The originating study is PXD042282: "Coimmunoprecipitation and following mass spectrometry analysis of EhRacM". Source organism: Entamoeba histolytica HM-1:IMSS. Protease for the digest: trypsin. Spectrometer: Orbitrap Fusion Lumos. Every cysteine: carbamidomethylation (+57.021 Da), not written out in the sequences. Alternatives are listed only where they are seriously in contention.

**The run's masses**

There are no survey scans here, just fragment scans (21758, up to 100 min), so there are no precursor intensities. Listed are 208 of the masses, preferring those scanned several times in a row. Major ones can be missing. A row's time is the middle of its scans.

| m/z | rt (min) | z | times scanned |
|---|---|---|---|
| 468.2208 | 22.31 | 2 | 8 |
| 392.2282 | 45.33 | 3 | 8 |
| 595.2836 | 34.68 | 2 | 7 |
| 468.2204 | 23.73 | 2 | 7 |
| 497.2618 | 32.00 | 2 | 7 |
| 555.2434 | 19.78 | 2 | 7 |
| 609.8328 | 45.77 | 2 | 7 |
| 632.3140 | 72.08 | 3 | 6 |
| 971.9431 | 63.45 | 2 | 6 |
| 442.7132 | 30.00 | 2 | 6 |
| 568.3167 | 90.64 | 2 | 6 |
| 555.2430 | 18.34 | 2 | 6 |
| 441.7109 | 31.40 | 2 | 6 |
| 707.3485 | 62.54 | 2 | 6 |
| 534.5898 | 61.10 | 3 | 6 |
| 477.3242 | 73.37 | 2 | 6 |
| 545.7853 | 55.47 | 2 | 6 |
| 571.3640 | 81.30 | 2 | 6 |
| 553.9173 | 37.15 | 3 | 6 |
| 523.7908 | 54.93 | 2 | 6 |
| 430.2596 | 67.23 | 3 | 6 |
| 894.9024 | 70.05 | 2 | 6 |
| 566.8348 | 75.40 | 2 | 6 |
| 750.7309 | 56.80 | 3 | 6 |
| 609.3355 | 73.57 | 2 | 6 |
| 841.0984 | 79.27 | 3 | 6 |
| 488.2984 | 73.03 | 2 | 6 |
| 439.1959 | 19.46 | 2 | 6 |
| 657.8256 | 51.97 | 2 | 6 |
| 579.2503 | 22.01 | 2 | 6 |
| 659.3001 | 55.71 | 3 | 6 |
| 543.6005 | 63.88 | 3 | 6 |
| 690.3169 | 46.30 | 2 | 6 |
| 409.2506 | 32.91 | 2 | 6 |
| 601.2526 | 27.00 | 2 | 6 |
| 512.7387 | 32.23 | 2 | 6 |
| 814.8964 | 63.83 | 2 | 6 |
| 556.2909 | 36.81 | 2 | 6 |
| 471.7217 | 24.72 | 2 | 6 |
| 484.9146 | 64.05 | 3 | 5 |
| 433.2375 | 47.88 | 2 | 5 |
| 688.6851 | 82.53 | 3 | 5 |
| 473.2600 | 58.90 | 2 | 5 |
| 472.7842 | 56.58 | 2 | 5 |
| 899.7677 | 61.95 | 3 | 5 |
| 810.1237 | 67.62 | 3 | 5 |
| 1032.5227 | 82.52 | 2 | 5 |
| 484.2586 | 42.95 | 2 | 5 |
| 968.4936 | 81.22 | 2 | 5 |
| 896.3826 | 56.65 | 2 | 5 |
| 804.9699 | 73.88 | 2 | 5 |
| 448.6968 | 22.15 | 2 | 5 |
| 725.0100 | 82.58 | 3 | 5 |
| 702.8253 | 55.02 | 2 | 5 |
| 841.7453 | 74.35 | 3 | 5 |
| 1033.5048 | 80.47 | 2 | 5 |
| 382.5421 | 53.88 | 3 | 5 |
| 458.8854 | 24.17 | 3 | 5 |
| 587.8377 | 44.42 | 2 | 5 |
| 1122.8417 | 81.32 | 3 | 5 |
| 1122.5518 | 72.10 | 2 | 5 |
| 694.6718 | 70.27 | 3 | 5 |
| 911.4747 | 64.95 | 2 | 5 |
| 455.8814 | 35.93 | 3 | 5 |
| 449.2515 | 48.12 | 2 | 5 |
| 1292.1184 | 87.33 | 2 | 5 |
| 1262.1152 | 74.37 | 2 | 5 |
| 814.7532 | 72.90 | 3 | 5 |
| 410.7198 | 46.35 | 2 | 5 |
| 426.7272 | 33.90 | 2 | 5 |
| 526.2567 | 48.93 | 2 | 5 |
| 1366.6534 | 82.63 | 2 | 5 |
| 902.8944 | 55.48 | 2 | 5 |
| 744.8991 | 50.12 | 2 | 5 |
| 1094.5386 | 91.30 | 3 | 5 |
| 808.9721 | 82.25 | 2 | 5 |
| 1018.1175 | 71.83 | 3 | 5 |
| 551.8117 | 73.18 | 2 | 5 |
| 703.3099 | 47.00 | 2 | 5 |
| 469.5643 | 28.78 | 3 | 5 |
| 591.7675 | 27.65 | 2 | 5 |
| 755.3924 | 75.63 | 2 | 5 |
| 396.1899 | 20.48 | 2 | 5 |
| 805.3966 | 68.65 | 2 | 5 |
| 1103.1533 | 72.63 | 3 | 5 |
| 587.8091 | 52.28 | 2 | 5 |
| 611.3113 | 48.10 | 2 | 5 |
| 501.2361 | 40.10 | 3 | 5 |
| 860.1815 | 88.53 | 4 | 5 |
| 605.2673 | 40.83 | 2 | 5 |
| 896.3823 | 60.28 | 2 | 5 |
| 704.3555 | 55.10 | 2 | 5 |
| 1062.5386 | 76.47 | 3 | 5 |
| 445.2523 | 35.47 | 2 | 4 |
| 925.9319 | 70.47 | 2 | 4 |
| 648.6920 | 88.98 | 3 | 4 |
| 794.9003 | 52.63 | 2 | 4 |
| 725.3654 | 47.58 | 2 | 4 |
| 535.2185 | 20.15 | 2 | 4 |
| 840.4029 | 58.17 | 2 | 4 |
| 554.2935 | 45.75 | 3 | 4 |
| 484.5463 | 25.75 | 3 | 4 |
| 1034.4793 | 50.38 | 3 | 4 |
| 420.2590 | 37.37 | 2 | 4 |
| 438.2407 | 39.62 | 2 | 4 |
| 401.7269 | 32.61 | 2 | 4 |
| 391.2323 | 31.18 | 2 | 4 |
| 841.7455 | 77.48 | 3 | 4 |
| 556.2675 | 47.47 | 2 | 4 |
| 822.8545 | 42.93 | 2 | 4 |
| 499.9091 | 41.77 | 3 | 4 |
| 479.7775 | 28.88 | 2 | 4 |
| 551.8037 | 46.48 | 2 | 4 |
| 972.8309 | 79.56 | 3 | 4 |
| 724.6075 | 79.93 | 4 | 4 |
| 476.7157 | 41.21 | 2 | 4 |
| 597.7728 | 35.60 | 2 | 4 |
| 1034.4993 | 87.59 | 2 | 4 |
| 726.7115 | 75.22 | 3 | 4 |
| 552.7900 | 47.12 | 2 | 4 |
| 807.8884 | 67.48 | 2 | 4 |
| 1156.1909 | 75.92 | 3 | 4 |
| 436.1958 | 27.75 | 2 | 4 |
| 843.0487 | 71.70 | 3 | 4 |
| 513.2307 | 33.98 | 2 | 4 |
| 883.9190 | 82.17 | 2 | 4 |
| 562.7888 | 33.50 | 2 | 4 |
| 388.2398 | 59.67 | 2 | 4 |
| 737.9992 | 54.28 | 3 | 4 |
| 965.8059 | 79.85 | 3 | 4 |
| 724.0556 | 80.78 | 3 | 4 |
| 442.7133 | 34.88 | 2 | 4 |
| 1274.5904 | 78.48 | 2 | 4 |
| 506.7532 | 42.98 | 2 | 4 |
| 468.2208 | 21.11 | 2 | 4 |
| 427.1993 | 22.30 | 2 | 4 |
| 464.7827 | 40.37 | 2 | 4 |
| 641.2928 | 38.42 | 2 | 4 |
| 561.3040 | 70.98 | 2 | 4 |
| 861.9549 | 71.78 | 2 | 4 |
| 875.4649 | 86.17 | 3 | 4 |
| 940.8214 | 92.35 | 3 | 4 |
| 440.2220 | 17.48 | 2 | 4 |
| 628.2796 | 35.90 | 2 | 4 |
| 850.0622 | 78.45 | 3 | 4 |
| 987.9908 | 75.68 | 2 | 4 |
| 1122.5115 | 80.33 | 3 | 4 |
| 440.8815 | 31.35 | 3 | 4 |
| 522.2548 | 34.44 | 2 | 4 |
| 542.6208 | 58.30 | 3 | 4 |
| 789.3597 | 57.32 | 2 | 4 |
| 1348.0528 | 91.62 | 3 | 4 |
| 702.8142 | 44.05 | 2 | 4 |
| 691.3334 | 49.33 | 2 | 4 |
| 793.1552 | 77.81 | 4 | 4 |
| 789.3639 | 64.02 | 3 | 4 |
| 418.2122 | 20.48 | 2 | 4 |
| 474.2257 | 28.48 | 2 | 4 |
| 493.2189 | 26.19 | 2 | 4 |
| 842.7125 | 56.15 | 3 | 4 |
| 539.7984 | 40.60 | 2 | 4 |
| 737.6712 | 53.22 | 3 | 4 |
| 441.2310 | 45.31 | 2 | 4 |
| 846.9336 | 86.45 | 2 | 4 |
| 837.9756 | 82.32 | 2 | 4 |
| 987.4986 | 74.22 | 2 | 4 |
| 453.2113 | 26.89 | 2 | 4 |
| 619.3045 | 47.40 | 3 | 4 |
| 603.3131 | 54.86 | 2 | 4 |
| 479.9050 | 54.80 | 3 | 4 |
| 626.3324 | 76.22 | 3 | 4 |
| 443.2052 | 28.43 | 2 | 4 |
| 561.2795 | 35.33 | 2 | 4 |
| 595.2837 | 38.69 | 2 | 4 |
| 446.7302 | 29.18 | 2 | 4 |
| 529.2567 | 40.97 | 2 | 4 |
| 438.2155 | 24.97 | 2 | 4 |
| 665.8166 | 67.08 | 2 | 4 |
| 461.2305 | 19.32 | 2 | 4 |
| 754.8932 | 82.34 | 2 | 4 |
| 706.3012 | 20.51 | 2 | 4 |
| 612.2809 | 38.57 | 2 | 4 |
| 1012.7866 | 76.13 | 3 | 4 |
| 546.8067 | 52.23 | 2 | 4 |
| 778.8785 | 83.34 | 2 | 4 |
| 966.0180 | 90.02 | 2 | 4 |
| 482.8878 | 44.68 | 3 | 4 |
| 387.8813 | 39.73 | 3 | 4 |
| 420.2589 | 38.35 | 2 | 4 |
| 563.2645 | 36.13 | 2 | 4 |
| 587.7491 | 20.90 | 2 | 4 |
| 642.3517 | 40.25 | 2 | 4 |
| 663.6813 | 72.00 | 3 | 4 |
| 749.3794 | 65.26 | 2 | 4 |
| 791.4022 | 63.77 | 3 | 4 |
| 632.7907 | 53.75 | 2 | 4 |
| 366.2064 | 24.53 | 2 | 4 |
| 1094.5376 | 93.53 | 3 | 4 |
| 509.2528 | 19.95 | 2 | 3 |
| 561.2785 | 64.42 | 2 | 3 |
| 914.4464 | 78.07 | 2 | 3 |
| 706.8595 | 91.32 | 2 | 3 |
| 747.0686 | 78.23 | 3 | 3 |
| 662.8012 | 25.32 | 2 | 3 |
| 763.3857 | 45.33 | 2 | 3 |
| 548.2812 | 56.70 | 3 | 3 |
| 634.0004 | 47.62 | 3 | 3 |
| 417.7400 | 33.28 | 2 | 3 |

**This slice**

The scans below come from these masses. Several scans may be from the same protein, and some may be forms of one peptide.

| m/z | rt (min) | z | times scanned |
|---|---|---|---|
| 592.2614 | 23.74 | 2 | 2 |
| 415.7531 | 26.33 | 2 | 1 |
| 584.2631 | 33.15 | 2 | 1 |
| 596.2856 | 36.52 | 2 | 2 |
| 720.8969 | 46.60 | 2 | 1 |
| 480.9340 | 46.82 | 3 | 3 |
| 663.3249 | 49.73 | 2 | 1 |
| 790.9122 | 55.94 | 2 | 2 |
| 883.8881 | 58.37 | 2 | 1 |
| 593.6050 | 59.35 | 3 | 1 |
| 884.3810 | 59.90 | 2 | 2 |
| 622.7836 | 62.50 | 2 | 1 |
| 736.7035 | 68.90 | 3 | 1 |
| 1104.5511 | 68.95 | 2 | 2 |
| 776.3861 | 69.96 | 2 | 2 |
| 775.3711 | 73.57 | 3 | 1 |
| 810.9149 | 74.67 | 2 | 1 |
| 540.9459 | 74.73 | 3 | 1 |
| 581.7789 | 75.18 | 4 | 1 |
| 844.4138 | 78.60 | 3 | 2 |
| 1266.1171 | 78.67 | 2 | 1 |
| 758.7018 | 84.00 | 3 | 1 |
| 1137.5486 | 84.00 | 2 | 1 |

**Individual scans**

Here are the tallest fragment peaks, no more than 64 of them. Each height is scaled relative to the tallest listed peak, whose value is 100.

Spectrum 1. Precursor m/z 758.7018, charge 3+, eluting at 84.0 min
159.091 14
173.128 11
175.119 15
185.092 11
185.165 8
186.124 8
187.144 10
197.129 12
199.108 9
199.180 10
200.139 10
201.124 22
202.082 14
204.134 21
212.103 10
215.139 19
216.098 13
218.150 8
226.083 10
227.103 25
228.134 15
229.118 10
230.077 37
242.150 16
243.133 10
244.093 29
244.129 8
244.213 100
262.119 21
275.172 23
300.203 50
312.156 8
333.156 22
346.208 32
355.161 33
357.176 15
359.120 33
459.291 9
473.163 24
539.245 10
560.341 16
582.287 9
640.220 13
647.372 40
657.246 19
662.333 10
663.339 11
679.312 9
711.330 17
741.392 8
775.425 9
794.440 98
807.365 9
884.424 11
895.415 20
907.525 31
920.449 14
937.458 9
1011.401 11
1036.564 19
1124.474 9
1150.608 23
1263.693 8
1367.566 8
Assigned peaks:
204.13  y2
275.17  y3
346.21  y4
459.29  y5
560.34  y6
647.37  y7
794.44  y8
907.53  y9
1036.56  y10
1150.61  y11
1263.69  y12
230.08  b2
359.12  b3
473.16  b4
657.25  b6
1011.40  b9
1367.57  b12
186.12  y2-18
640.22  b6-17
202.08  a2
185.09  int(PS)
187.14  int(TI-28)
197.13  int(TI-18)
199.11  int(PE-28)
200.14  int(LN-28)
212.10  int(NP)
215.14  int(TI)
216.10  int(EN-28)
226.08  int(EN-18)
227.10  int(PE)
228.13  int(LN)
242.15  int(QL)
243.13  int(EI)
244.09  int(EN)
355.16  int(PEQ)
357.18  int(LNE)
539.25  int(PSPEQ)
582.29  int(PEQLN)
711.33  int(PEQLNE)
Assignment: NDENPSPEQLNEIFSTIAAGK
Confidence: 99%
From: Calponin homology domain protein, putative (EHI_199000, C4LWU6)

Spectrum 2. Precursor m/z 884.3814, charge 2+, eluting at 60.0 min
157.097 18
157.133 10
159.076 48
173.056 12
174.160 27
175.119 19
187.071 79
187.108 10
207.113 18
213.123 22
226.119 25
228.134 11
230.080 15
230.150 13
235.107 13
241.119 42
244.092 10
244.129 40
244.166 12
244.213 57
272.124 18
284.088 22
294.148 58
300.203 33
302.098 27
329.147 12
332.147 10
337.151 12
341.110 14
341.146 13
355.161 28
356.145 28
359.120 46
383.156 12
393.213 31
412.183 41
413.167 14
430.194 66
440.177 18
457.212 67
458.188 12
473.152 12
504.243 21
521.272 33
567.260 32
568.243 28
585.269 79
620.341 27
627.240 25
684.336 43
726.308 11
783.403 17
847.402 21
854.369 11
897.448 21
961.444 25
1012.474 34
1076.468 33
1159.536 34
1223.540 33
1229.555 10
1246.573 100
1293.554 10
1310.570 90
Assigned peaks:
294.15  y2
457.21  y3
585.27  y4
684.34  y5
847.40  y6
961.44  y7
1076.47  y8
1223.54  y9
1310.57  y10
187.07  b2
302.10  b3
359.12  b4
458.19  b5
230.15  y2-64
393.21  y3-64
521.27  y4-64
567.26  y4-18
568.24  y4-17
620.34  y5-64
783.40  y6-64
897.45  y7-64
1012.47  y8-64
1159.54  y9-64
1246.57  y10-64
284.09  b3-18
341.11  b4-18
440.18  b5-18
159.08  a2
430.19  a5
157.10  int(GV)
173.06  int(N[Deamidated]G)
187.11  int(VS)
207.11  int(SF-28)
226.12  int(GVS-18)
228.13  int(VQ)
235.11  int(SF)
244.13  int(GVS)
272.12  int(N[Deamidated]GV)
Assignment: GEN[Deamidated]GVSFDNYVQYM[Oxidation]K
Confidence: 99%
From: Calponin homology domain protein, putative (EHI_199000, C4LWU6)

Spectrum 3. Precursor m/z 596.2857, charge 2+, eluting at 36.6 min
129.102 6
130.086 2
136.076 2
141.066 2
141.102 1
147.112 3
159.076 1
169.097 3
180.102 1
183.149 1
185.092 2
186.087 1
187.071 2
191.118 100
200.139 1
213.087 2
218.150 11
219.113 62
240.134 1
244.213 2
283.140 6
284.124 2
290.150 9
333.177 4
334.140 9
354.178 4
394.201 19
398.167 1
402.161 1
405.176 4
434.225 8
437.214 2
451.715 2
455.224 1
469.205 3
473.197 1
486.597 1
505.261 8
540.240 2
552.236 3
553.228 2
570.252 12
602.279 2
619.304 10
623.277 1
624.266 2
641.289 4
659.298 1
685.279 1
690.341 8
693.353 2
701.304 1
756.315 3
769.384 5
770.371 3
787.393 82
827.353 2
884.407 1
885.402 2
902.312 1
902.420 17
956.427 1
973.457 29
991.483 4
Assigned peaks:
147.11  y1
218.15  y2
333.18  y3
434.23  y4
505.26  y5
619.30  y6
690.34  y7
787.39  y8
394.20  y8^2
902.42  y9
451.72  y9^2
973.46  y10
219.11  b2
290.15  b3
405.18  b4
129.10  y1-18
130.09  y1-17
200.14  y2-18
602.28  y6-17
769.38  y8-18
770.37  y8-17
884.41  y9-18
885.40  y9-17
191.12  a2
141.10  int(PA-28)
159.08  int(AD-28)
169.10  int(PA)
185.09  int(DP-28)
186.09  int(AN)
187.07  int(AD)
213.09  int(DP)
283.14  int(PAN)
284.12  int(ADP)
334.14  int(FAD)
354.18  int(PANA)
398.17  int(DPAN)
402.16  int(NATD)
455.22  int(PANAT)
570.25  int(PANATD)
Assignment: AFADPANATDAK
Confidence: 99%
From: Calponin homology domain protein, putative (EHI_199000, C4LWU6)

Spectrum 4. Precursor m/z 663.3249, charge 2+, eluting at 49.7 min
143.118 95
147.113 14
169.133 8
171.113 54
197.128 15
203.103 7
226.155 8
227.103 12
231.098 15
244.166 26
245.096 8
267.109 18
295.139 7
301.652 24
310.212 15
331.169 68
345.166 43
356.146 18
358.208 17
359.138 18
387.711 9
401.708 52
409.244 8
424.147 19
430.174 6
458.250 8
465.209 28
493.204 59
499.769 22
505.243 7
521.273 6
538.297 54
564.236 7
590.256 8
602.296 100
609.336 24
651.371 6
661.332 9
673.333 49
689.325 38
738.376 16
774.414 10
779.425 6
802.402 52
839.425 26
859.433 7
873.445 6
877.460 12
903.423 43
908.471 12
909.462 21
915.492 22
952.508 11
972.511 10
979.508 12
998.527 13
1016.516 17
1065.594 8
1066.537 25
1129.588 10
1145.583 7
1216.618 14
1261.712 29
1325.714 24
Assigned peaks:
147.11  y1
409.24  y3
651.37  y5
779.43  y6
908.47  y7
979.51  y8
1066.54  y9
Assignment: AGMSAEQIEYVK
Confidence: 90%
From: Calponin homology domain protein, putative (EHI_199000, C4LWU6)

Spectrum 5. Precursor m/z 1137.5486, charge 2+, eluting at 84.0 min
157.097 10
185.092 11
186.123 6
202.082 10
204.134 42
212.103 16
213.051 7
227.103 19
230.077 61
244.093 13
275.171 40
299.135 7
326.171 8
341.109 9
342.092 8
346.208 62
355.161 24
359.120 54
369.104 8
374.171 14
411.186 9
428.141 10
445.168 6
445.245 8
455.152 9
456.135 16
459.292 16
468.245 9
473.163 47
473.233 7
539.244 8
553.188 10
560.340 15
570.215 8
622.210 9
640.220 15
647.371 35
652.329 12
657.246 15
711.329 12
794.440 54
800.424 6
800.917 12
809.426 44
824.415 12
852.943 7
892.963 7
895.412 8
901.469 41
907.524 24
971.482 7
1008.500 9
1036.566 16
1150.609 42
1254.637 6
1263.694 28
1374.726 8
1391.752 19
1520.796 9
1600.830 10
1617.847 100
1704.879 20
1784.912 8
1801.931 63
Same neutral mass as scan 1, in a different charge state and at about the same time. Recurring here: scan 1's y5, y6, y7, y8, y9, y10, y11 and y12.
Assigned peaks:
204.13  y2
275.17  y3
346.21  y4
459.29  y5
560.34  y6
647.37  y7
794.44  y8
907.52  y9
1036.57  y10
1150.61  y11
1263.69  y12
1391.75  y13
1520.80  y14
1617.85  y15
809.43  y15^2
1704.88  y16
852.94  y16^2
1801.93  y17
901.47  y17^2
230.08  b2
359.12  b3
473.16  b4
570.22  b5
657.25  b6
186.12  y2-18
1374.73  y13-17
1600.83  y15-17
800.42  y15-18^2
800.92  y15-17^2
1784.91  y17-17
892.96  y17-17^2
213.05  b2-17
341.11  b3-18
342.09  b3-17
455.15  b4-18
456.14  b4-17
553.19  b5-17
640.22  b6-17
202.08  a2
445.17  a4
157.10  int(PS-28)
185.09  int(PS)
212.10  int(NP)
227.10  int(PE)
244.09  int(EN)
299.14  int(NPS)
355.16  int(PEQ)
411.19  int(PSPE)
468.25  int(PEQL)
539.24  int(PSPEQ)
652.33  int(PSPEQL)
711.33  int(PEQLNE)
Assignment: NDENPSPEQLNEIFSTIAAGK
Confidence: 99%
From: Calponin homology domain protein, putative (EHI_199000, C4LWU6)

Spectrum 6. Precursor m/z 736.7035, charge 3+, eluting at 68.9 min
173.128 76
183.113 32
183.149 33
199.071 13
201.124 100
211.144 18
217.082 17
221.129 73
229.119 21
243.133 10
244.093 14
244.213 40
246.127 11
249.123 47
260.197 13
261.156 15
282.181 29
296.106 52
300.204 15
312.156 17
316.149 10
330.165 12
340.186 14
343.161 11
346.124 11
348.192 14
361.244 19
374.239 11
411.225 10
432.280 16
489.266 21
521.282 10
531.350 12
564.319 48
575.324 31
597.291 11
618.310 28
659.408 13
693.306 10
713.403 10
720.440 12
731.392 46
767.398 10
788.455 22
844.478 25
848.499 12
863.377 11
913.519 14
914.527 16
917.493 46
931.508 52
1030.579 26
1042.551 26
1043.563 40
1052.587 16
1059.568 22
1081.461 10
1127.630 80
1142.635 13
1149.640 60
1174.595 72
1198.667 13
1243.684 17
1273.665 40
Assigned peaks:
260.20  y2
361.24  y3
432.28  y4
531.35  y5
659.41  y6
788.46  y7
917.49  y8
1030.58  y9
1127.63  y10
564.32  y10^2
1198.67  y11
249.12  b2
348.19  b3
693.31  b6
1081.46  b10
863.38  b8-18
221.13  a2
282.18  int(APL)
316.15  int(VTD)
340.19  int(PLE)
346.12  int(TDE)
411.23  int(EAPL)
597.29  int(PLEEQ)
Assignment: TFVTDETSEAPLEEQVATLK
Confidence: 99%
From: Calponin homology domain protein, putative (EHI_199000, C4LWU6)
Probably mixed in: VTVDQSILEDLNK/2 at m/z 737.39, with b2 201.12, y2 261.16, y3 374.24, y4 489.27, y5 618.31, y6 731.39, y7 844.48, y8 931.51, y9 1059.57, y10 1174.60, y11 1273.67

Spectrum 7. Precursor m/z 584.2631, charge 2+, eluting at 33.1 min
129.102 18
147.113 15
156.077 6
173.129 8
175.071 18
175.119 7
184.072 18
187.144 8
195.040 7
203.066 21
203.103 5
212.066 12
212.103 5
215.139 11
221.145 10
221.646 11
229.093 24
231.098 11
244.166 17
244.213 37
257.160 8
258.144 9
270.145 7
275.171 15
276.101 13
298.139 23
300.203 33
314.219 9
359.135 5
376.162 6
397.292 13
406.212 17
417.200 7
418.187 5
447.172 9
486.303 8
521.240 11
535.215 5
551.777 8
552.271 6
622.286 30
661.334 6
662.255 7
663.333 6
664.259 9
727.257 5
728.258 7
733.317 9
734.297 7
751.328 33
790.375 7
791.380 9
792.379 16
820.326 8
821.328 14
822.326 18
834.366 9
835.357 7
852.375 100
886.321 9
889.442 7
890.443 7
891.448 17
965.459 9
Assigned peaks:
147.11  y1
275.17  y2
406.21  y3
521.24  y4
622.29  y5
751.33  y6
852.38  y7
965.46  y8
203.07  b2
417.20  b4
129.10  y1-18
257.16  y2-18
258.14  y2-17
733.32  y6-18
734.30  y6-17
834.37  y7-18
835.36  y7-17
298.14  b3-18
175.07  a2
187.14  int(IT-28)
203.10  int(TE-28)
215.14  int(IT)
231.10  int(TE)
447.17  int(TETD)
Assignment: DSITETDMQK
Confidence: 99%
From: Calponin homology domain protein, putative (EHI_199000, C4LWU6)
Probably mixed in: AGM[Oxidation]VECLGSPK/2 at m/z 582.77, with y2 244.17, b3 276.10, y6 661.33, y7 790.38, y8 889.44

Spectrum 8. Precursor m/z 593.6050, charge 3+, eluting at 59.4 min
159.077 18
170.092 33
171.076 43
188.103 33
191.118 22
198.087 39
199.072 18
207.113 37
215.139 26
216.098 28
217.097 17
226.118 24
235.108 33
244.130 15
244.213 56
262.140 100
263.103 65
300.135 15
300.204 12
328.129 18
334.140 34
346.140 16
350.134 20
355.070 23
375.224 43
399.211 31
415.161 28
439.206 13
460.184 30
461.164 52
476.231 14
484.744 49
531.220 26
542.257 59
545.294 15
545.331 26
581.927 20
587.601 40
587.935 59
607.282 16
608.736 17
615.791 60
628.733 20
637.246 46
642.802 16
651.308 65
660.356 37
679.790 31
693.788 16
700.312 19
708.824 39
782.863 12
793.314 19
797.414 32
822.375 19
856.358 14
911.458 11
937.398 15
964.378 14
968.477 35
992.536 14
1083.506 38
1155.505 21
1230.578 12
Assigned peaks:
262.14  y2
375.22  y3
545.33  y5
660.36  y6
797.41  y7
399.21  y7^2
911.46  y8
968.48  y9
484.74  y9^2
1083.51  y10
542.26  y10^2
1230.58  y11
615.79  y11^2
651.31  y12^2
708.82  y13^2
216.10  b2
244.13  y2-18
476.23  y9-17^2
607.28  y11-17^2
642.80  y12-17^2
700.31  y13-17^2
198.09  b2-18
199.07  b2-17
346.14  b3-17
460.18  b4-18
461.16  b4-17
531.22  b5-18
793.31  b7-18
964.38  b9-18
608.74  b11-18^2
637.25  b12-18^2
693.79  b13-18^2
188.10  a2
587.60  prec-18^3
207.11  int(SF-28)
217.10  int(SF-18)
235.11  int(SF)
263.10  int(FD)
334.14  int(FDA)
350.13  int(SFD)
587.94  prec-18^3 13C
Assignment: QSFDAFDGNHDGILDK
Confidence: 99%
From: Calponin homology domain protein, putative (EHI_199000, C4LWU6)

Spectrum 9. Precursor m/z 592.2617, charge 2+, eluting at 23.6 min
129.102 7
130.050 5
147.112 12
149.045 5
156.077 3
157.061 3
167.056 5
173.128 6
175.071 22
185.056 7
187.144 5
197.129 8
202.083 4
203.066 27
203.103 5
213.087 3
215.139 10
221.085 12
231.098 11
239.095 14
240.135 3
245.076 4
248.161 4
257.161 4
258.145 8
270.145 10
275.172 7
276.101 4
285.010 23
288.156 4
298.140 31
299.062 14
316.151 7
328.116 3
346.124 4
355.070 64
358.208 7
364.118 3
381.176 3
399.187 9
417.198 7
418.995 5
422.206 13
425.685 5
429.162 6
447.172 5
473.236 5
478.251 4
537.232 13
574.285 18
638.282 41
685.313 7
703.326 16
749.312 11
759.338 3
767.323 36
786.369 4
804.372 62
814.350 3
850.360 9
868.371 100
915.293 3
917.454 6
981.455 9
Relative to scan 7, this peptide measures about 16.00 Da heavier. Recurring here: scan 7's b2, b4, y1 and y2. Moved by the same mass: scan 7's y3 to 422.21, y4 to 537.23, y5 to 638.28, y6 to 767.32, y7 to 868.37.
Assigned peaks:
147.11  y1
275.17  y2
422.21  y3
537.23  y4
638.28  y5
767.32  y6
868.37  y7
981.46  y8
203.07  b2
316.15  b3
417.20  b4
129.10  y1-18
257.16  y2-18
258.15  y2-17
358.21  y3-64
473.24  y4-64
574.29  y5-64
703.33  y6-64
749.31  y6-18
804.37  y7-64
850.36  y7-18
425.69  y7-18^2
917.45  y8-64
185.06  b2-18
298.14  b3-18
399.19  b4-18
175.07  a2
288.16  a3
187.14  int(IT-28)
197.13  int(IT-18)
203.10  int(TE-28)
213.09  int(TE-18)
215.14  int(IT)
231.10  int(TE)
276.10  int(M[Oxidation]Q)
328.12  int(ETD-18)
346.12  int(ETD)
364.12  int(TDM[Oxidation])
447.17  int(TETD)
Assignment: DSITETDM[Oxidation]QK
Confidence: 99%
From: Calponin homology domain protein, putative (EHI_199000, C4LWU6)

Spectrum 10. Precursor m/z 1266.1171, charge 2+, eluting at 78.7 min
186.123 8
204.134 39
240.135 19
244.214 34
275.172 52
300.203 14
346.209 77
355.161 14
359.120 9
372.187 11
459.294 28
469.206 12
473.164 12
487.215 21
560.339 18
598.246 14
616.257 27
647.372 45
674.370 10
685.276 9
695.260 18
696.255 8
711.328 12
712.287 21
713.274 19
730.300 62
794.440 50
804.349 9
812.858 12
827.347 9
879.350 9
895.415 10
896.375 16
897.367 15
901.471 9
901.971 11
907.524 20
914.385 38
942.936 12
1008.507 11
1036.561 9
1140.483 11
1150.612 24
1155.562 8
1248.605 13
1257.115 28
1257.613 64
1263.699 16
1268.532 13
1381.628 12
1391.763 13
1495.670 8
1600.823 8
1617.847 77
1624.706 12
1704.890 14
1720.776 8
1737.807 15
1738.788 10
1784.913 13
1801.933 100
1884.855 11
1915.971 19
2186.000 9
Against scan 1, this peptide measures about 257.14 Da heavier. Shared peaks include scan 1's y5, y6, y7, y8, y9, y10, y11 and y12. Shifted by that mass: that scan's b2 to 487.22 (b4 here), b3 to 616.26 (b5 here), b4 to 730.30 (b6 here), b6 to 914.39 (b8 here), b9 to 1268.53 (b11 here).
Assigned peaks:
204.13  y2
275.17  y3
346.21  y4
459.29  y5
560.34  y6
647.37  y7
794.44  y8
907.52  y9
1036.56  y10
1150.61  y11
1263.70  y12
1391.76  y13
1617.85  y15
1704.89  y16
1801.93  y17
901.47  y17^2
1915.97  y18
372.19  b3
487.22  b4
616.26  b5
730.30  b6
827.35  b7
914.39  b8
1140.48  b10
1268.53  b11
1381.63  b12
1495.67  b13
1624.71  b14
812.86  b14^2
1737.81  b15
1884.86  b16
942.94  b16^2
186.12  y2-18
1600.82  y15-17
1784.91  y17-17
240.14  b2-18
355.16  b3-17
469.21  b4-18
598.25  b5-18
712.29  b6-18
713.27  b6-17
896.38  b8-18
897.37  b8-17
804.35  b14-17^2
1720.78  b15-17
1257.12  prec-18^2
1257.61  prec-17^2
359.12  int(NDE)
473.16  int(NDEN)
711.33  int(PEQLNE)
901.97  y17^2 13C
Assignment: EKNDENPSPEQLNEIFSTIAAGK
Confidence: 99%
From: Calponin homology domain protein, putative (EHI_199000, C4LWU6)

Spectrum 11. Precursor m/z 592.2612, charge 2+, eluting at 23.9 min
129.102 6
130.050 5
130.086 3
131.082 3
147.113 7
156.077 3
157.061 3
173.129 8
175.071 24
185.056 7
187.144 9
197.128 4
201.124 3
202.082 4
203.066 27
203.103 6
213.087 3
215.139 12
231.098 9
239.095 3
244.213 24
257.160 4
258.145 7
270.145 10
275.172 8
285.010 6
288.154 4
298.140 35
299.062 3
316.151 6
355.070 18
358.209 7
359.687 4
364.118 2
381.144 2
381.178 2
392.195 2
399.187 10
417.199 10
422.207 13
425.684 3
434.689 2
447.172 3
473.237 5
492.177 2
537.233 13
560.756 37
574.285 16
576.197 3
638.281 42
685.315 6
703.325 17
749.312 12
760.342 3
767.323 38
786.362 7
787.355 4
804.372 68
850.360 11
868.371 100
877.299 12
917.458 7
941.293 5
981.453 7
The same precursor as scan 9 and at about the same time. Recurring here: that scan's y1, y2, y3, y4, y5, y6, y7 and y8.
Assigned peaks:
147.11  y1
275.17  y2
422.21  y3
537.23  y4
638.28  y5
767.32  y6
868.37  y7
434.69  y7^2
981.45  y8
203.07  b2
316.15  b3
417.20  b4
129.10  y1-18
130.09  y1-17
257.16  y2-18
258.15  y2-17
358.21  y3-64
473.24  y4-64
574.29  y5-64
703.33  y6-64
749.31  y6-18
804.37  y7-64
850.36  y7-18
425.68  y7-18^2
917.46  y8-64
185.06  b2-18
298.14  b3-18
399.19  b4-18
175.07  a2
288.15  a3
173.13  int(SI-28)
187.14  int(IT-28)
197.13  int(IT-18)
201.12  int(SI)
203.10  int(TE-28)
213.09  int(TE-18)
215.14  int(IT)
231.10  int(TE)
364.12  int(TDM[Oxidation])
447.17  int(TETD)
492.18  int(TDM[Oxidation]Q)
Assignment: DSITETDM[Oxidation]QK
Confidence: 99%
From: Calponin homology domain protein, putative (EHI_199000, C4LWU6)

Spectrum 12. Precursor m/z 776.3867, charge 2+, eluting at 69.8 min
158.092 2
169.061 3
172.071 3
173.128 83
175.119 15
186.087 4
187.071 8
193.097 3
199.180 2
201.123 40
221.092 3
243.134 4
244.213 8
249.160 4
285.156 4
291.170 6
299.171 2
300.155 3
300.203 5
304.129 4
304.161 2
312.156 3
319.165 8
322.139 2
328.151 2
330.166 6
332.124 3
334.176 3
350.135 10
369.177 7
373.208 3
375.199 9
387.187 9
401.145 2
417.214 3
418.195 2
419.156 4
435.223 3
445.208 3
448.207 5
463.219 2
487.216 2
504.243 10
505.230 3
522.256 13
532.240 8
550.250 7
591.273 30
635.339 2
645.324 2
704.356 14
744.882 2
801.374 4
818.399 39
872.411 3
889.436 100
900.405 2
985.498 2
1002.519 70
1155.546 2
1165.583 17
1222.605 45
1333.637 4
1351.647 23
Assigned peaks:
175.12  y1
304.16  y2
375.20  y3
504.24  y4
591.27  y5
704.36  y6
818.40  y7
889.44  y8
1002.52  y9
1165.58  y10
1222.61  y11
1351.65  y12
201.12  b2
330.17  b3
387.19  b4
550.25  b5
158.09  y1-17
487.22  y4-17
801.37  y7-17
872.41  y8-17
985.50  y9-17
1333.64  y12-18
312.16  b3-18
369.18  b4-18
532.24  b5-18
645.32  b6-18
173.13  a2
522.26  a5
169.06  int(EG-18)
186.09  int(AN)
187.07  int(EG)
193.10  int(GY-28)
221.09  int(GY)
243.13  int(LE)
299.17  int(IAN)
300.16  int(LEG)
332.12  int(EGY-18)
334.18  int(GYI)
350.14  int(EGY)
463.22  int(LEGY)
Assignment: SLEGYIANISEAER
Confidence: 99%
From: Calponin homology domain protein, putative (EHI_199000, C4LWU6)

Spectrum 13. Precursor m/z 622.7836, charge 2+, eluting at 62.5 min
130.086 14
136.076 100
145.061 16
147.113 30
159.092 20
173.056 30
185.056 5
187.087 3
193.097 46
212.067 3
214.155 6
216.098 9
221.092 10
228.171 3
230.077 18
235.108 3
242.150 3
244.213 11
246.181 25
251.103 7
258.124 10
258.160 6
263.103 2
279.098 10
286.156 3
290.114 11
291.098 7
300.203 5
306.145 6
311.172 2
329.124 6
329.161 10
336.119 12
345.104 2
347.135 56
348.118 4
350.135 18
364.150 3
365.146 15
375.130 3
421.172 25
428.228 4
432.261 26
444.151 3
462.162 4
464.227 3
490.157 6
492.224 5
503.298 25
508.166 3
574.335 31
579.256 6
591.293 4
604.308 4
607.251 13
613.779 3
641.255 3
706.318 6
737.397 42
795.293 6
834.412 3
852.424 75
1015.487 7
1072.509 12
Assigned peaks:
147.11  y1
246.18  y2
432.26  y3
503.30  y4
574.34  y5
737.40  y6
852.42  y7
1015.49  y8
1072.51  y9
173.06  b2
230.08  b3
508.17  b5
130.09  y1-17
228.17  y2-18
834.41  y7-18
212.07  b3-18
375.13  b4-18
490.16  b5-18
795.29  b8-18
145.06  a2
613.78  prec-18^2
193.10  int(GY-28)
221.09  int(GY)
235.11  int(YA)
251.10  int(YD-28)
258.12  int(AW)
258.16  int(WV-28)
279.10  int(YD)
286.16  int(WV)
306.15  int(YAA)
329.16  int(AAW)
336.12  int(DGY)
350.14  int(DYA)
421.17  int(DYAA)
428.23  int(AAWV)
492.22  int(YAAW)
136.08  imm Y
159.09  imm W
Assignment: GDGYDYAAWVK
Confidence: 99%
From: Calponin homology domain protein, putative (EHI_199000, C4LWU6)

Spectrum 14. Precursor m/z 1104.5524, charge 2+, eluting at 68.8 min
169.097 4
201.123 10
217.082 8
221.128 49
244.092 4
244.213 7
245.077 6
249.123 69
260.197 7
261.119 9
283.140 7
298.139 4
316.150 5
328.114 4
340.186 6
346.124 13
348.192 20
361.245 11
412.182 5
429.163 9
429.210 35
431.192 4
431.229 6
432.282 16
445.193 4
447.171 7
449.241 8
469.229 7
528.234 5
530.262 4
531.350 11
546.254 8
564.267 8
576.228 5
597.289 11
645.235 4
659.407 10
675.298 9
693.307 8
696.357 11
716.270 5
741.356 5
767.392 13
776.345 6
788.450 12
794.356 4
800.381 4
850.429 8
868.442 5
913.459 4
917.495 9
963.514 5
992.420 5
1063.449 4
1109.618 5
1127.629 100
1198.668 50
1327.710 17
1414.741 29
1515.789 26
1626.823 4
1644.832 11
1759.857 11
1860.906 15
The same neutral mass as scan 6, in a different charge state and at about the same time. Shared peaks include scan 6's y3, y4, y5, y6, y7, y8, y10 and y11.
Assigned peaks:
260.20  y2
361.25  y3
432.28  y4
531.35  y5
659.41  y6
788.45  y7
917.50  y8
1127.63  y10
1198.67  y11
1327.71  y12
1414.74  y13
1515.79  y14
1644.83  y15
1759.86  y16
1860.91  y17
249.12  b2
348.19  b3
449.24  b4
564.27  b5
693.31  b6
794.36  b7
1109.62  y10-18
1626.82  y15-18
431.23  b4-18
546.25  b5-18
675.30  b6-18
776.35  b7-18
992.42  b9-18
1063.45  b10-18
221.13  a2
169.10  int(AP)
201.12  int(VT)
217.08  int(TD)
245.08  int(DE)
298.14  int(EAP)
316.15  int(VTD)
328.11  int(TDE-18)
340.19  int(PLE)
346.12  int(TDE)
445.19  int(VTDE)
447.17  int(TDET)
469.23  int(PLEE)
597.29  int(PLEEQ)
696.36  int(PLEEQV)
Assignment: TFVTDETSEAPLEEQVATLK
Confidence: 99%
From: Calponin homology domain protein, putative (EHI_199000, C4LWU6)

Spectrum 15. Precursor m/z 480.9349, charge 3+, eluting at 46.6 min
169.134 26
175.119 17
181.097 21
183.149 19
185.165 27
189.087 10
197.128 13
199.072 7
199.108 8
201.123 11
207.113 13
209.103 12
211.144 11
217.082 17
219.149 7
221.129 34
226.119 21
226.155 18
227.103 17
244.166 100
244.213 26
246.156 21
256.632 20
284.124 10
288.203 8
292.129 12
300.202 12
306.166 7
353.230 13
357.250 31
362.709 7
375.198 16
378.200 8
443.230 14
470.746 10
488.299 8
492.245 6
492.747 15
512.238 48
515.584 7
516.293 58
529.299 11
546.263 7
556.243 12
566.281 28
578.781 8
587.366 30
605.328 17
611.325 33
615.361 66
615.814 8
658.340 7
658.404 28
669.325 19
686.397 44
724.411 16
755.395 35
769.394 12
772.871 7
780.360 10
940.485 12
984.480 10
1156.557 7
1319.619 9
Assigned peaks:
244.17  y2
529.30  y5
658.34  y6
755.40  y7
378.20  y7^2
353.23  b3
516.29  b4
615.36  b5
686.40  b6
226.16  y2-18
488.30  a4
587.37  a5
658.40  a6
284.12  int(PEG)
512.24  int(PEGLD)
Assignment: RPVYVAPEGLDPK
Confidence: 99%
From: Calponin homology domain protein, putative (EHI_199000, C4LWU6)
Probably mixed in: TFKPQYSESEIVHEAR/4 at m/z 480.99, with y1 175.12, y2 246.16, y3 375.20, y5 611.33, y6 724.41, y8 940.49, y10 1156.56, y11 1319.62

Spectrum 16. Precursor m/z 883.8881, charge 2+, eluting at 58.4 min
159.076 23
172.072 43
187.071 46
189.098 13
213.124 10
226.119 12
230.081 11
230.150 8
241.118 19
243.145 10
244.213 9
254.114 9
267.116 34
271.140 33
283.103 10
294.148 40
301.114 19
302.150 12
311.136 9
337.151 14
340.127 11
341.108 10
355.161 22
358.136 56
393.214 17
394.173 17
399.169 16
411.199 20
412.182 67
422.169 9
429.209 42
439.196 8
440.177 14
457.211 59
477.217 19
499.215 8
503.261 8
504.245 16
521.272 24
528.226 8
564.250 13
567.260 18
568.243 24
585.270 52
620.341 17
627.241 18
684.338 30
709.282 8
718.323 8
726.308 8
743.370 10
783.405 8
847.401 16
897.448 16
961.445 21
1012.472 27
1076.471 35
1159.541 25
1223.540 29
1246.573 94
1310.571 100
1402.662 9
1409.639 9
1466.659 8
Against scan 2, the neutral mass is about 0.99 Da lighter. The peaks in common include that scan's b2, y2, y4, y5, y6, y7, y8 and y9. Shifted by that mass: scan 2's b3 to 301.11, b4 to 358.14.
Assigned peaks:
294.15  y2
585.27  y4
684.34  y5
847.40  y6
961.45  y7
1076.47  y8
1223.54  y9
1409.64  y11
1466.66  y12
187.07  b2
301.11  b3
358.14  b4
1310.57  b12
230.15  y2-64
393.21  y3-64
521.27  y4-64
567.26  y4-18
568.24  y4-17
620.34  y5-64
783.41  y6-64
897.45  y7-64
1012.47  y8-64
1159.54  y9-64
1246.57  y10-64
1402.66  y12-64
283.10  b3-18
340.13  b4-18
341.11  b4-17
439.20  b5-18
440.18  b5-17
159.08  a2
172.07  int(NG)
271.14  int(NGV)
Assignment: GENGVSFDNYVQYM[Oxidation]K
Confidence: 99%
From: Calponin homology domain protein, putative (EHI_199000, C4LWU6)

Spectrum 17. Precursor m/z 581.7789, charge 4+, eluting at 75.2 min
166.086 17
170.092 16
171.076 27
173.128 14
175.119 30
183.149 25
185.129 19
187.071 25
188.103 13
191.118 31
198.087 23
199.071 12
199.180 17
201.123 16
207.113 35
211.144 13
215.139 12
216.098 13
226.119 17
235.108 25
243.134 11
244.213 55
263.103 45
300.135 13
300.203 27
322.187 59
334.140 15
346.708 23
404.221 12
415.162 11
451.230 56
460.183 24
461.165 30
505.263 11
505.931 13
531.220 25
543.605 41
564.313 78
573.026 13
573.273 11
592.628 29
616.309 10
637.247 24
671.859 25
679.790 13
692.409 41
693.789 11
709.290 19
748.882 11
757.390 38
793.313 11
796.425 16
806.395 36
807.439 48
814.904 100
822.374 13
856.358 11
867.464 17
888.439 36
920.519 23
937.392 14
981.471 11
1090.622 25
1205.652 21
Relative to scan 8, this peptide measures about 545.29 Da heavier. The peaks in common include that scan's b2. Moved by the same mass, divided by the ion's charge: that scan's y2 to 807.44 (y6 here), y3 to 920.52 (y7 here), y5 to 1090.62 (y9 here), y6 to 1205.65 (y10 here), y7^2 to 671.86 (y11^2 here).
Assigned peaks:
175.12  y1
322.19  y2
451.23  y3
226.12  y3^2
564.31  y4
692.41  y5
346.71  y5^2
807.44  y6
404.22  y6^2
920.52  y7
1090.62  y9
1205.65  y10
671.86  y11^2
757.39  y13^2
505.26  y13^3
814.90  y14^2
543.61  y14^3
888.44  y15^2
592.63  y15^3
616.31  y16^3
981.47  y17^2
216.10  b2
748.88  y13-17^2
806.40  y14-17^2
198.09  b2-18
199.07  b2-17
460.18  b4-18
461.17  b4-17
531.22  b5-18
793.31  b7-18
637.25  b12-18^2
693.79  b13-18^2
188.10  a2
187.07  int(DA)
207.11  int(SF-28)
215.14  int(LE-28)
235.11  int(SF)
243.13  int(LE)
263.10  int(FD)
334.14  int(FDA)
Assignment: QSFDAFDGNHDGILDKLEFR
Confidence: 99%
From: Calponin homology domain protein, putative (EHI_199000, C4LWU6)

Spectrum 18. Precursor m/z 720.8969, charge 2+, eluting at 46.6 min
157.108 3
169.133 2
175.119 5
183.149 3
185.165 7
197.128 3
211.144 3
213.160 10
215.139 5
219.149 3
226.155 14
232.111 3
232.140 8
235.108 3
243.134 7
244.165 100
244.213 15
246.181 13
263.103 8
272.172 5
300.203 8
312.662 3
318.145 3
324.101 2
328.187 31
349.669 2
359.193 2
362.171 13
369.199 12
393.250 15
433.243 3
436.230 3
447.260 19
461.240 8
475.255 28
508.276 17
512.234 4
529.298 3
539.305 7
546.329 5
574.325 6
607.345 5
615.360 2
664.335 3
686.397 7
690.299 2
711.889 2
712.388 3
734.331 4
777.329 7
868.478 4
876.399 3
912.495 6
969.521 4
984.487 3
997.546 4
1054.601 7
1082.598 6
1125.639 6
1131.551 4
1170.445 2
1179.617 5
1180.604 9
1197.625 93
Same neutral mass as scan 15, in a different charge state and at about the same time. Shared peaks include scan 15's b5, b6, y2 and y5.
Assigned peaks:
244.17  y2
359.19  y3
529.30  y5
615.36  b5
686.40  b6
912.50  b8
969.52  b9
1082.60  b10
1197.63  b11
226.16  y2-18
369.20  y7-18^2
1179.62  b11-18
1180.60  b11-17
1054.60  a10
711.89  prec-18^2
712.39  prec-17^2
169.13  int(PV-28)
197.13  int(PV)
433.24  int(VYVA)
512.23  int(PEGLD)
Assignment: RPVYVAPEGLDPK
Confidence: 99%
From: Calponin homology domain protein, putative (EHI_199000, C4LWU6)

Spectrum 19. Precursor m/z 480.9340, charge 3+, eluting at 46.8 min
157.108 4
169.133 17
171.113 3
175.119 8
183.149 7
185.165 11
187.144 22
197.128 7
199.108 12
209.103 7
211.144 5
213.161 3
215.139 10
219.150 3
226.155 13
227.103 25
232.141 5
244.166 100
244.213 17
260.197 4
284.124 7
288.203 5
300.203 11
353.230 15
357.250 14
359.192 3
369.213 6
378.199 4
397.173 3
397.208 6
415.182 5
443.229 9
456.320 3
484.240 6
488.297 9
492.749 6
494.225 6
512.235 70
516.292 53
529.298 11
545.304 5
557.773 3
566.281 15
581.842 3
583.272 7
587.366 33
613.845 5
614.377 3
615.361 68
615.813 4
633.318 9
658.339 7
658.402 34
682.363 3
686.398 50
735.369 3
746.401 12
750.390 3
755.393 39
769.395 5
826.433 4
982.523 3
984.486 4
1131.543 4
Same neutral mass as scan 18, at another charge and at about the same time. Recurring here: scan 18's b5, b6, y2, y3 and y5.
Assigned peaks:
244.17  y2
359.19  y3
529.30  y5
658.34  y6
755.39  y7
378.20  y7^2
826.43  y8
353.23  b3
516.29  b4
615.36  b5
686.40  b6
226.16  y2-18
488.30  a4
587.37  a5
658.40  a6
169.13  int(PV-28)
171.11  int(VA)
197.13  int(PV)
199.11  int(PE-28)
227.10  int(PE)
284.12  int(PEG)
397.21  int(VAPE)
415.18  int(EGLD)
512.24  int(PEGLD)
Assignment: RPVYVAPEGLDPK
Confidence: 99%
From: Calponin homology domain protein, putative (EHI_199000, C4LWU6)

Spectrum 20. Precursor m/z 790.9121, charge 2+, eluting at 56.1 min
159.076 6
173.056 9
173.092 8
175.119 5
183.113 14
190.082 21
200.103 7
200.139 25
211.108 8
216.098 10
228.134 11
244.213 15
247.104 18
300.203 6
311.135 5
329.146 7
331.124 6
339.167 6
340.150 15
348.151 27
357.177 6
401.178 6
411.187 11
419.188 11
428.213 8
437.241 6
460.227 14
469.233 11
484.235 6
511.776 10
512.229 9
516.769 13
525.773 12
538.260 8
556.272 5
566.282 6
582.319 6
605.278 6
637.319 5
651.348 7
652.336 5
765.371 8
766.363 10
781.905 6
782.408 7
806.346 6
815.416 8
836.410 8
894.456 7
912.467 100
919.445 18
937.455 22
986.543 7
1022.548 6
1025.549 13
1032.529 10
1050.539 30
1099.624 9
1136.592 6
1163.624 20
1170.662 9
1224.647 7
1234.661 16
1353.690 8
Assigned peaks:
605.28  y5
815.42  y7
912.47  y8
1025.55  y9
1224.65  y11
1353.69  y12
228.13  b2
357.18  b3
428.21  b4
556.27  b5
894.46  y8-18
1136.59  y10-17
211.11  b2-17
339.17  b3-18
340.15  b3-17
411.19  b4-17
538.26  b5-18
651.35  b6-18
652.34  b6-17
200.14  a2
781.91  prec-18^2
311.14  int(EAQ-18)
329.15  int(EAQ)
437.24  int(PPIE)
469.23  int(PIEE)
566.28  int(PPIEE)
637.32  int(PPIEEA)
782.41  prec-18^2 13C
Assignment: QVEAQLPPIEEAEK
Confidence: 99%
From: Calponin homology domain protein, putative (EHI_199000, C4LWU6)

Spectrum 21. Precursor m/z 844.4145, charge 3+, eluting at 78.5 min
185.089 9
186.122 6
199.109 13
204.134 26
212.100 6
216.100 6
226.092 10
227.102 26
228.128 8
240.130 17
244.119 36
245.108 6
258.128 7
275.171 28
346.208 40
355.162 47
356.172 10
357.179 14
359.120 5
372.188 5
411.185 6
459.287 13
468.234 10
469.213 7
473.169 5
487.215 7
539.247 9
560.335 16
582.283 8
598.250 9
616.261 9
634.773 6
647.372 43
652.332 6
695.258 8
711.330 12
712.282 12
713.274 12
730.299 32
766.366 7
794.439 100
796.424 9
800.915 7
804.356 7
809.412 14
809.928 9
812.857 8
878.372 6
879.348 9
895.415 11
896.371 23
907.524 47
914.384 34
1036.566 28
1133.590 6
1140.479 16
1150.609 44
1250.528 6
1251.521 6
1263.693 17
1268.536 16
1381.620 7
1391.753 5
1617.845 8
The same neutral mass as scan 10, at another charge and at about the same time. The peaks in common include scan 10's y7, y8, y9, y10, y11, y12, y13 and y15.
Assigned peaks:
204.13  y2
275.17  y3
346.21  y4
459.29  y5
560.34  y6
647.37  y7
794.44  y8
907.52  y9
1036.57  y10
1150.61  y11
1263.69  y12
1391.75  y13
1617.85  y15
372.19  b3
487.22  b4
616.26  b5
730.30  b6
914.38  b8
1140.48  b10
1268.54  b11
634.77  b11^2
1381.62  b12
812.86  b14^2
186.12  y2-18
1133.59  y11-17
800.92  y15-17^2
355.16  b3-17
598.25  b5-18
712.28  b6-18
713.27  b6-17
896.37  b8-18
1250.53  b11-18
1251.52  b11-17
199.11  int(PE-28)
227.10  int(PE)
357.18  int(LNE)
359.12  int(NDE)
411.19  int(PSPE)
539.25  int(PSPEQ)
652.33  int(PSPEQL)
711.33  int(PEQLNE)
Assignment: EKNDENPSPEQLNEIFSTIAAGK
Confidence: 99%
From: Calponin homology domain protein, putative (EHI_199000, C4LWU6)

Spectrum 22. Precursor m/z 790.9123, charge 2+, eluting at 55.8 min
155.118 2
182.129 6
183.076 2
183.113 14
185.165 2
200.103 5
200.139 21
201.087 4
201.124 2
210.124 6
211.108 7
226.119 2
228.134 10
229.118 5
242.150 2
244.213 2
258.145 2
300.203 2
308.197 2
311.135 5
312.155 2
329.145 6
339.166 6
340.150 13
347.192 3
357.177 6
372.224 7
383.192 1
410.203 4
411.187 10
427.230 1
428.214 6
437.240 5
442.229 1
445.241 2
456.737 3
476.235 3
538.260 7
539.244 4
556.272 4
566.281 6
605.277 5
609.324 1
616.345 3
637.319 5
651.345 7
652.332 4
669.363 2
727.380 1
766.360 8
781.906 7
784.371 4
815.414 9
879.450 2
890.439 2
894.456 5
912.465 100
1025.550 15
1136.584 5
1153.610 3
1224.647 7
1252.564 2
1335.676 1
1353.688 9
Same precursor as scan 20 and at about the same time. Recurring here: that scan's b4, b5, y5, y7, y8, y9, y11 and y12.
Assigned peaks:
347.19  y3
476.24  y4
605.28  y5
815.41  y7
912.47  y8
456.74  y8^2
1025.55  y9
1153.61  y10
1224.65  y11
1353.69  y12
228.13  b2
357.18  b3
428.21  b4
556.27  b5
669.36  b6
258.15  y2-18
894.46  y8-18
1136.58  y10-17
1335.68  y12-18
210.12  b2-18
211.11  b2-17
339.17  b3-18
340.15  b3-17
410.20  b4-18
411.19  b4-17
538.26  b5-18
539.24  b5-17
651.35  b6-18
652.33  b6-17
200.14  a2
781.91  prec-18^2
183.08  int(EA-18)
200.10  int(AQ)
201.09  int(EA)
201.12  int(VE-28)
229.12  int(VE)
242.15  int(QL)
308.20  int(LPP)
311.14  int(EAQ-18)
329.15  int(EAQ)
437.24  int(PPIE)
442.23  int(EAQL)
566.28  int(PPIEE)
637.32  int(PPIEEA)
Assignment: QVEAQLPPIEEAEK
Confidence: 99%
From: Calponin homology domain protein, putative (EHI_199000, C4LWU6)

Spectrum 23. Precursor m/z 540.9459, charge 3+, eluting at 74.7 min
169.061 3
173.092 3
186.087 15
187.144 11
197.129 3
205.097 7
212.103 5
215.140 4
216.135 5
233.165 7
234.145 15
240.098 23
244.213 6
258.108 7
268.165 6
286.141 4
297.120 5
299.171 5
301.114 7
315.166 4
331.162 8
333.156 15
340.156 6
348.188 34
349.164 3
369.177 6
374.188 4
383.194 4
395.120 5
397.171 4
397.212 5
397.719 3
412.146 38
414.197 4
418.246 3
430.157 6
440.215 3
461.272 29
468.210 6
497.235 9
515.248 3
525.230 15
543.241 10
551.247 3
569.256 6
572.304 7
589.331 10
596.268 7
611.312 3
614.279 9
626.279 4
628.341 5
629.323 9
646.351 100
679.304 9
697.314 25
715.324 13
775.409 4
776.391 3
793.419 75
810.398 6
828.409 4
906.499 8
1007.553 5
Assigned peaks:
234.15  y2
348.19  y3
461.27  y4
589.33  y5
646.35  y6
793.42  y7
397.21  y7^2
906.50  y8
1007.55  y9
258.11  b2
430.16  b4
543.24  b5
614.28  b6
715.32  b7
828.41  b8
216.14  y2-18
331.16  y3-17
572.30  y5-17
628.34  y6-18
629.32  y6-17
315.17  y6-17^2
775.41  y7-18
776.39  y7-17
240.10  b2-18
297.12  b3-18
412.15  b4-18
525.23  b5-18
596.27  b6-18
697.31  b7-18
810.40  b8-18
515.25  a5
173.09  int(AT)
186.09  int(QG)
187.14  int(TL-28)
197.13  int(TL-18)
205.10  int(FG)
215.14  int(TL)
286.14  int(GDL)
299.17  int(GQI)
301.11  int(QGD)
333.16  int(FGQ)
414.20  int(QGDL)
Assignment: EQGDLATLFGQINSK
Confidence: 99%
From: Calponin homology domain protein, putative (EHI_199000, C4LWU6)

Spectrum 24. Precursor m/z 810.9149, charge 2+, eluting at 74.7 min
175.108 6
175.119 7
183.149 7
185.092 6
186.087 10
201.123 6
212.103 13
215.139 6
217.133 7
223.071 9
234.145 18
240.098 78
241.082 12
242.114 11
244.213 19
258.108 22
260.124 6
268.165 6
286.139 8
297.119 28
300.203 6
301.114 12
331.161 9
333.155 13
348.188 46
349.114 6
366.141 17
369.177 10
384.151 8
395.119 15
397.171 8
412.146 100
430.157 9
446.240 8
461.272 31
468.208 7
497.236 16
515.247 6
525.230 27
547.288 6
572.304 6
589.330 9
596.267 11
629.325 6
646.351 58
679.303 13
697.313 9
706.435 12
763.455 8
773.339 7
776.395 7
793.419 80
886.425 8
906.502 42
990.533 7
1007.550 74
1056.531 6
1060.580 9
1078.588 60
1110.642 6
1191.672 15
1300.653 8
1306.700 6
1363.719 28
Same neutral mass as scan 23, at another charge and at about the same time. The peaks in common include that scan's y2, y3, y4, y5, y6, y7, y8 and y9.
Assigned peaks:
234.15  y2
348.19  y3
461.27  y4
589.33  y5
646.35  y6
793.42  y7
906.50  y8
1007.55  y9
1078.59  y10
1191.67  y11
1306.70  y12
1363.72  y13
258.11  b2
430.16  b4
331.16  y3-17
572.30  y5-17
629.33  y6-17
776.40  y7-17
990.53  y9-17
1060.58  y10-18
240.10  b2-18
241.08  b2-17
297.12  b3-18
412.15  b4-18
525.23  b5-18
596.27  b6-18
697.31  b7-18
186.09  int(QG)
215.14  int(TL)
286.14  int(GDL)
301.11  int(QGD)
333.16  int(FGQ)
446.24  int(LFGQ)
Assignment: EQGDLATLFGQINSK
Confidence: 99%
From: Calponin homology domain protein, putative (EHI_199000, C4LWU6)

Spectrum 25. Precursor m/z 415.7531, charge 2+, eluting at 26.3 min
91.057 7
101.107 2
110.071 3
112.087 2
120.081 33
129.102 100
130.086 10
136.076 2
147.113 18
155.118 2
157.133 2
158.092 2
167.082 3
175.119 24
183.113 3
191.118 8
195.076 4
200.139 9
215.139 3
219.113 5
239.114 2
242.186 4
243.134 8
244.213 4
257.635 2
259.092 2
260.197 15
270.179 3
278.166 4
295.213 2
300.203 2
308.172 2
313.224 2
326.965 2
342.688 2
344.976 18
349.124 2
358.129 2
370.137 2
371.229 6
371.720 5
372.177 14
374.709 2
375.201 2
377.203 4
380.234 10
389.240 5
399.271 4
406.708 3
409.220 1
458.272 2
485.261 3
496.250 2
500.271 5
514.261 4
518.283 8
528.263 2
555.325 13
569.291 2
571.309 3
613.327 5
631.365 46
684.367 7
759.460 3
Assigned peaks:
147.11  y1
260.20  y2
389.24  y3
518.28  y4
631.37  y5
759.46  y6
380.23  y6^2
200.14  b2
313.22  b3
571.31  b5
129.10  y1-18
130.09  y1-17
242.19  y2-18
371.23  y3-18
500.27  y4-18
371.72  y6-17^2
183.11  b2-17
295.21  b3-18
372.18  int(LEE)
485.26  int(LEEL)
101.11  imm K
Assignment: AKLEELK
Confidence: 95%
From: Calponin homology domain protein, putative (EHI_199000, C4LWU6)

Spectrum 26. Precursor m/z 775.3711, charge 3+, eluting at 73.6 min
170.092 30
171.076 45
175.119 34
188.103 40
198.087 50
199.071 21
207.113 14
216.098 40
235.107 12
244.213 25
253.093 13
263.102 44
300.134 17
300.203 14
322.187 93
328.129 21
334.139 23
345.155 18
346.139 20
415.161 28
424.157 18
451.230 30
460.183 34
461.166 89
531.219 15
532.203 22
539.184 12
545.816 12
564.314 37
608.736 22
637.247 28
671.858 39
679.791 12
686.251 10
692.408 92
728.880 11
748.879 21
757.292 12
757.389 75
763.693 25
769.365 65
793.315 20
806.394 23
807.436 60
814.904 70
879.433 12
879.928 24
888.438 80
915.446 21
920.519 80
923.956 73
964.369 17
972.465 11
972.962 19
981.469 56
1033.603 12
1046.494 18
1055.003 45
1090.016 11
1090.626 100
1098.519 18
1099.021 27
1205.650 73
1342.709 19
The same neutral mass as scan 17, in a different charge state, but 2 min earlier. The peaks in common include scan 17's y7, y9, y10, y11^2, y13^2, y14^2, y15^2 and y17^2.
Assigned peaks:
175.12  y1
322.19  y2
451.23  y3
564.31  y4
692.41  y5
807.44  y6
920.52  y7
1033.60  y8
1090.63  y9
545.82  y9^2
1205.65  y10
1342.71  y11
671.86  y11^2
728.88  y12^2
757.39  y13^2
814.90  y14^2
888.44  y15^2
923.96  y16^2
981.47  y17^2
1055.00  y18^2
1098.52  y19^2
216.10  b2
748.88  y13-17^2
806.39  y14-17^2
879.43  y15-18^2
879.93  y15-17^2
915.45  y16-17^2
972.47  y17-18^2
972.96  y17-17^2
1046.49  y18-17^2
1090.02  y19-17^2
198.09  b2-18
199.07  b2-17
345.16  b3-18
346.14  b3-17
460.18  b4-18
461.17  b4-17
531.22  b5-18
532.20  b5-17
793.32  b7-18
608.74  b11-18^2
637.25  b12-18^2
188.10  a2
769.37  prec-18^3
207.11  int(SF-28)
235.11  int(SF)
253.09  int(HD)
263.10  int(FD)
334.14  int(FDA)
424.16  int(DGNH)
1099.02  y19^2 13C
Assignment: QSFDAFDGNHDGILDKLEFR
Confidence: 99%
From: Calponin homology domain protein, putative (EHI_199000, C4LWU6)

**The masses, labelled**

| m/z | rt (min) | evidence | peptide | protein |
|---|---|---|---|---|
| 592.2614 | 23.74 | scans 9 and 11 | DSITETDM[Oxidation]QK | Calponin homology domain protein, putative (C4LWU6) |
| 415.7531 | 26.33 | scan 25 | AKLEELK | Calponin homology domain protein, putative (C4LWU6) |
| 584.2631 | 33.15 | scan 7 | DSITETDMQK | Calponin homology domain protein, putative (C4LWU6) |
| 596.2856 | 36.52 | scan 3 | AFADPANATDAK | Calponin homology domain protein, putative (C4LWU6) |
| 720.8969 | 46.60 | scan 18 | RPVYVAPEGLDPK | Calponin homology domain protein, putative (C4LWU6) |
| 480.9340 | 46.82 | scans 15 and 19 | RPVYVAPEGLDPK | Calponin homology domain protein, putative (C4LWU6) |
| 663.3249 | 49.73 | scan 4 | AGMSAEQIEYVK | Calponin homology domain protein, putative (C4LWU6) |
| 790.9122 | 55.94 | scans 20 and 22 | QVEAQLPPIEEAEK | Calponin homology domain protein, putative (C4LWU6) |
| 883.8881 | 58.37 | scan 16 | GENGVSFDNYVQYM[Oxidation]K | Calponin homology domain protein, putative (C4LWU6) |
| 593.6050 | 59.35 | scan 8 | QSFDAFDGNHDGILDK | Calponin homology domain protein, putative (C4LWU6) |
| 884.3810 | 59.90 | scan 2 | GEN[Deamidated]GVSFDNYVQYM[Oxidation]K | Calponin homology domain protein, putative (C4LWU6) |
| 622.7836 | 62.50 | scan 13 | GDGYDYAAWVK | Calponin homology domain protein, putative (C4LWU6) |
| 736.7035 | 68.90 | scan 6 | TFVTDETSEAPLEEQVATLK | Calponin homology domain protein, putative (C4LWU6) |
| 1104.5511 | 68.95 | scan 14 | TFVTDETSEAPLEEQVATLK | Calponin homology domain protein, putative (C4LWU6) |
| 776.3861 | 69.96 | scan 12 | SLEGYIANISEAER | Calponin homology domain protein, putative (C4LWU6) |
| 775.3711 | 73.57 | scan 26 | QSFDAFDGNHDGILDKLEFR | Calponin homology domain protein, putative (C4LWU6) |
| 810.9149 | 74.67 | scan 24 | EQGDLATLFGQINSK | Calponin homology domain protein, putative (C4LWU6) |
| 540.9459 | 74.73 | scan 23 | EQGDLATLFGQINSK | Calponin homology domain protein, putative (C4LWU6) |
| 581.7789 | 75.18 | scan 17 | QSFDAFDGNHDGILDKLEFR | Calponin homology domain protein, putative (C4LWU6) |
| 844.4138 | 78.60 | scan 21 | EKNDENPSPEQLNEIFSTIAAGK | Calponin homology domain protein, putative (C4LWU6) |
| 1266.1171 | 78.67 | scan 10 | EKNDENPSPEQLNEIFSTIAAGK | Calponin homology domain protein, putative (C4LWU6) |
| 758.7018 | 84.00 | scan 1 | NDENPSPEQLNEIFSTIAAGK | Calponin homology domain protein, putative (C4LWU6) |
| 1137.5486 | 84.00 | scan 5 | NDENPSPEQLNEIFSTIAAGK | Calponin homology domain protein, putative (C4LWU6) |

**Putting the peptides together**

- Scans 1, 2, 3, 4, 5, 6, 7, 8, 9, 10, 11, 12, 13, 14, 15, 16, 17, 18, 19, 20, 21, 22, 23, 24, 25 and 26: 15 peptides of Calponin homology domain protein, putative (EHI_199000, C4LWU6). These scans cover residues 309-323, 329-355, 375-386, 392-432, 491-510, 541-600 and 607-617 of its 619 residues.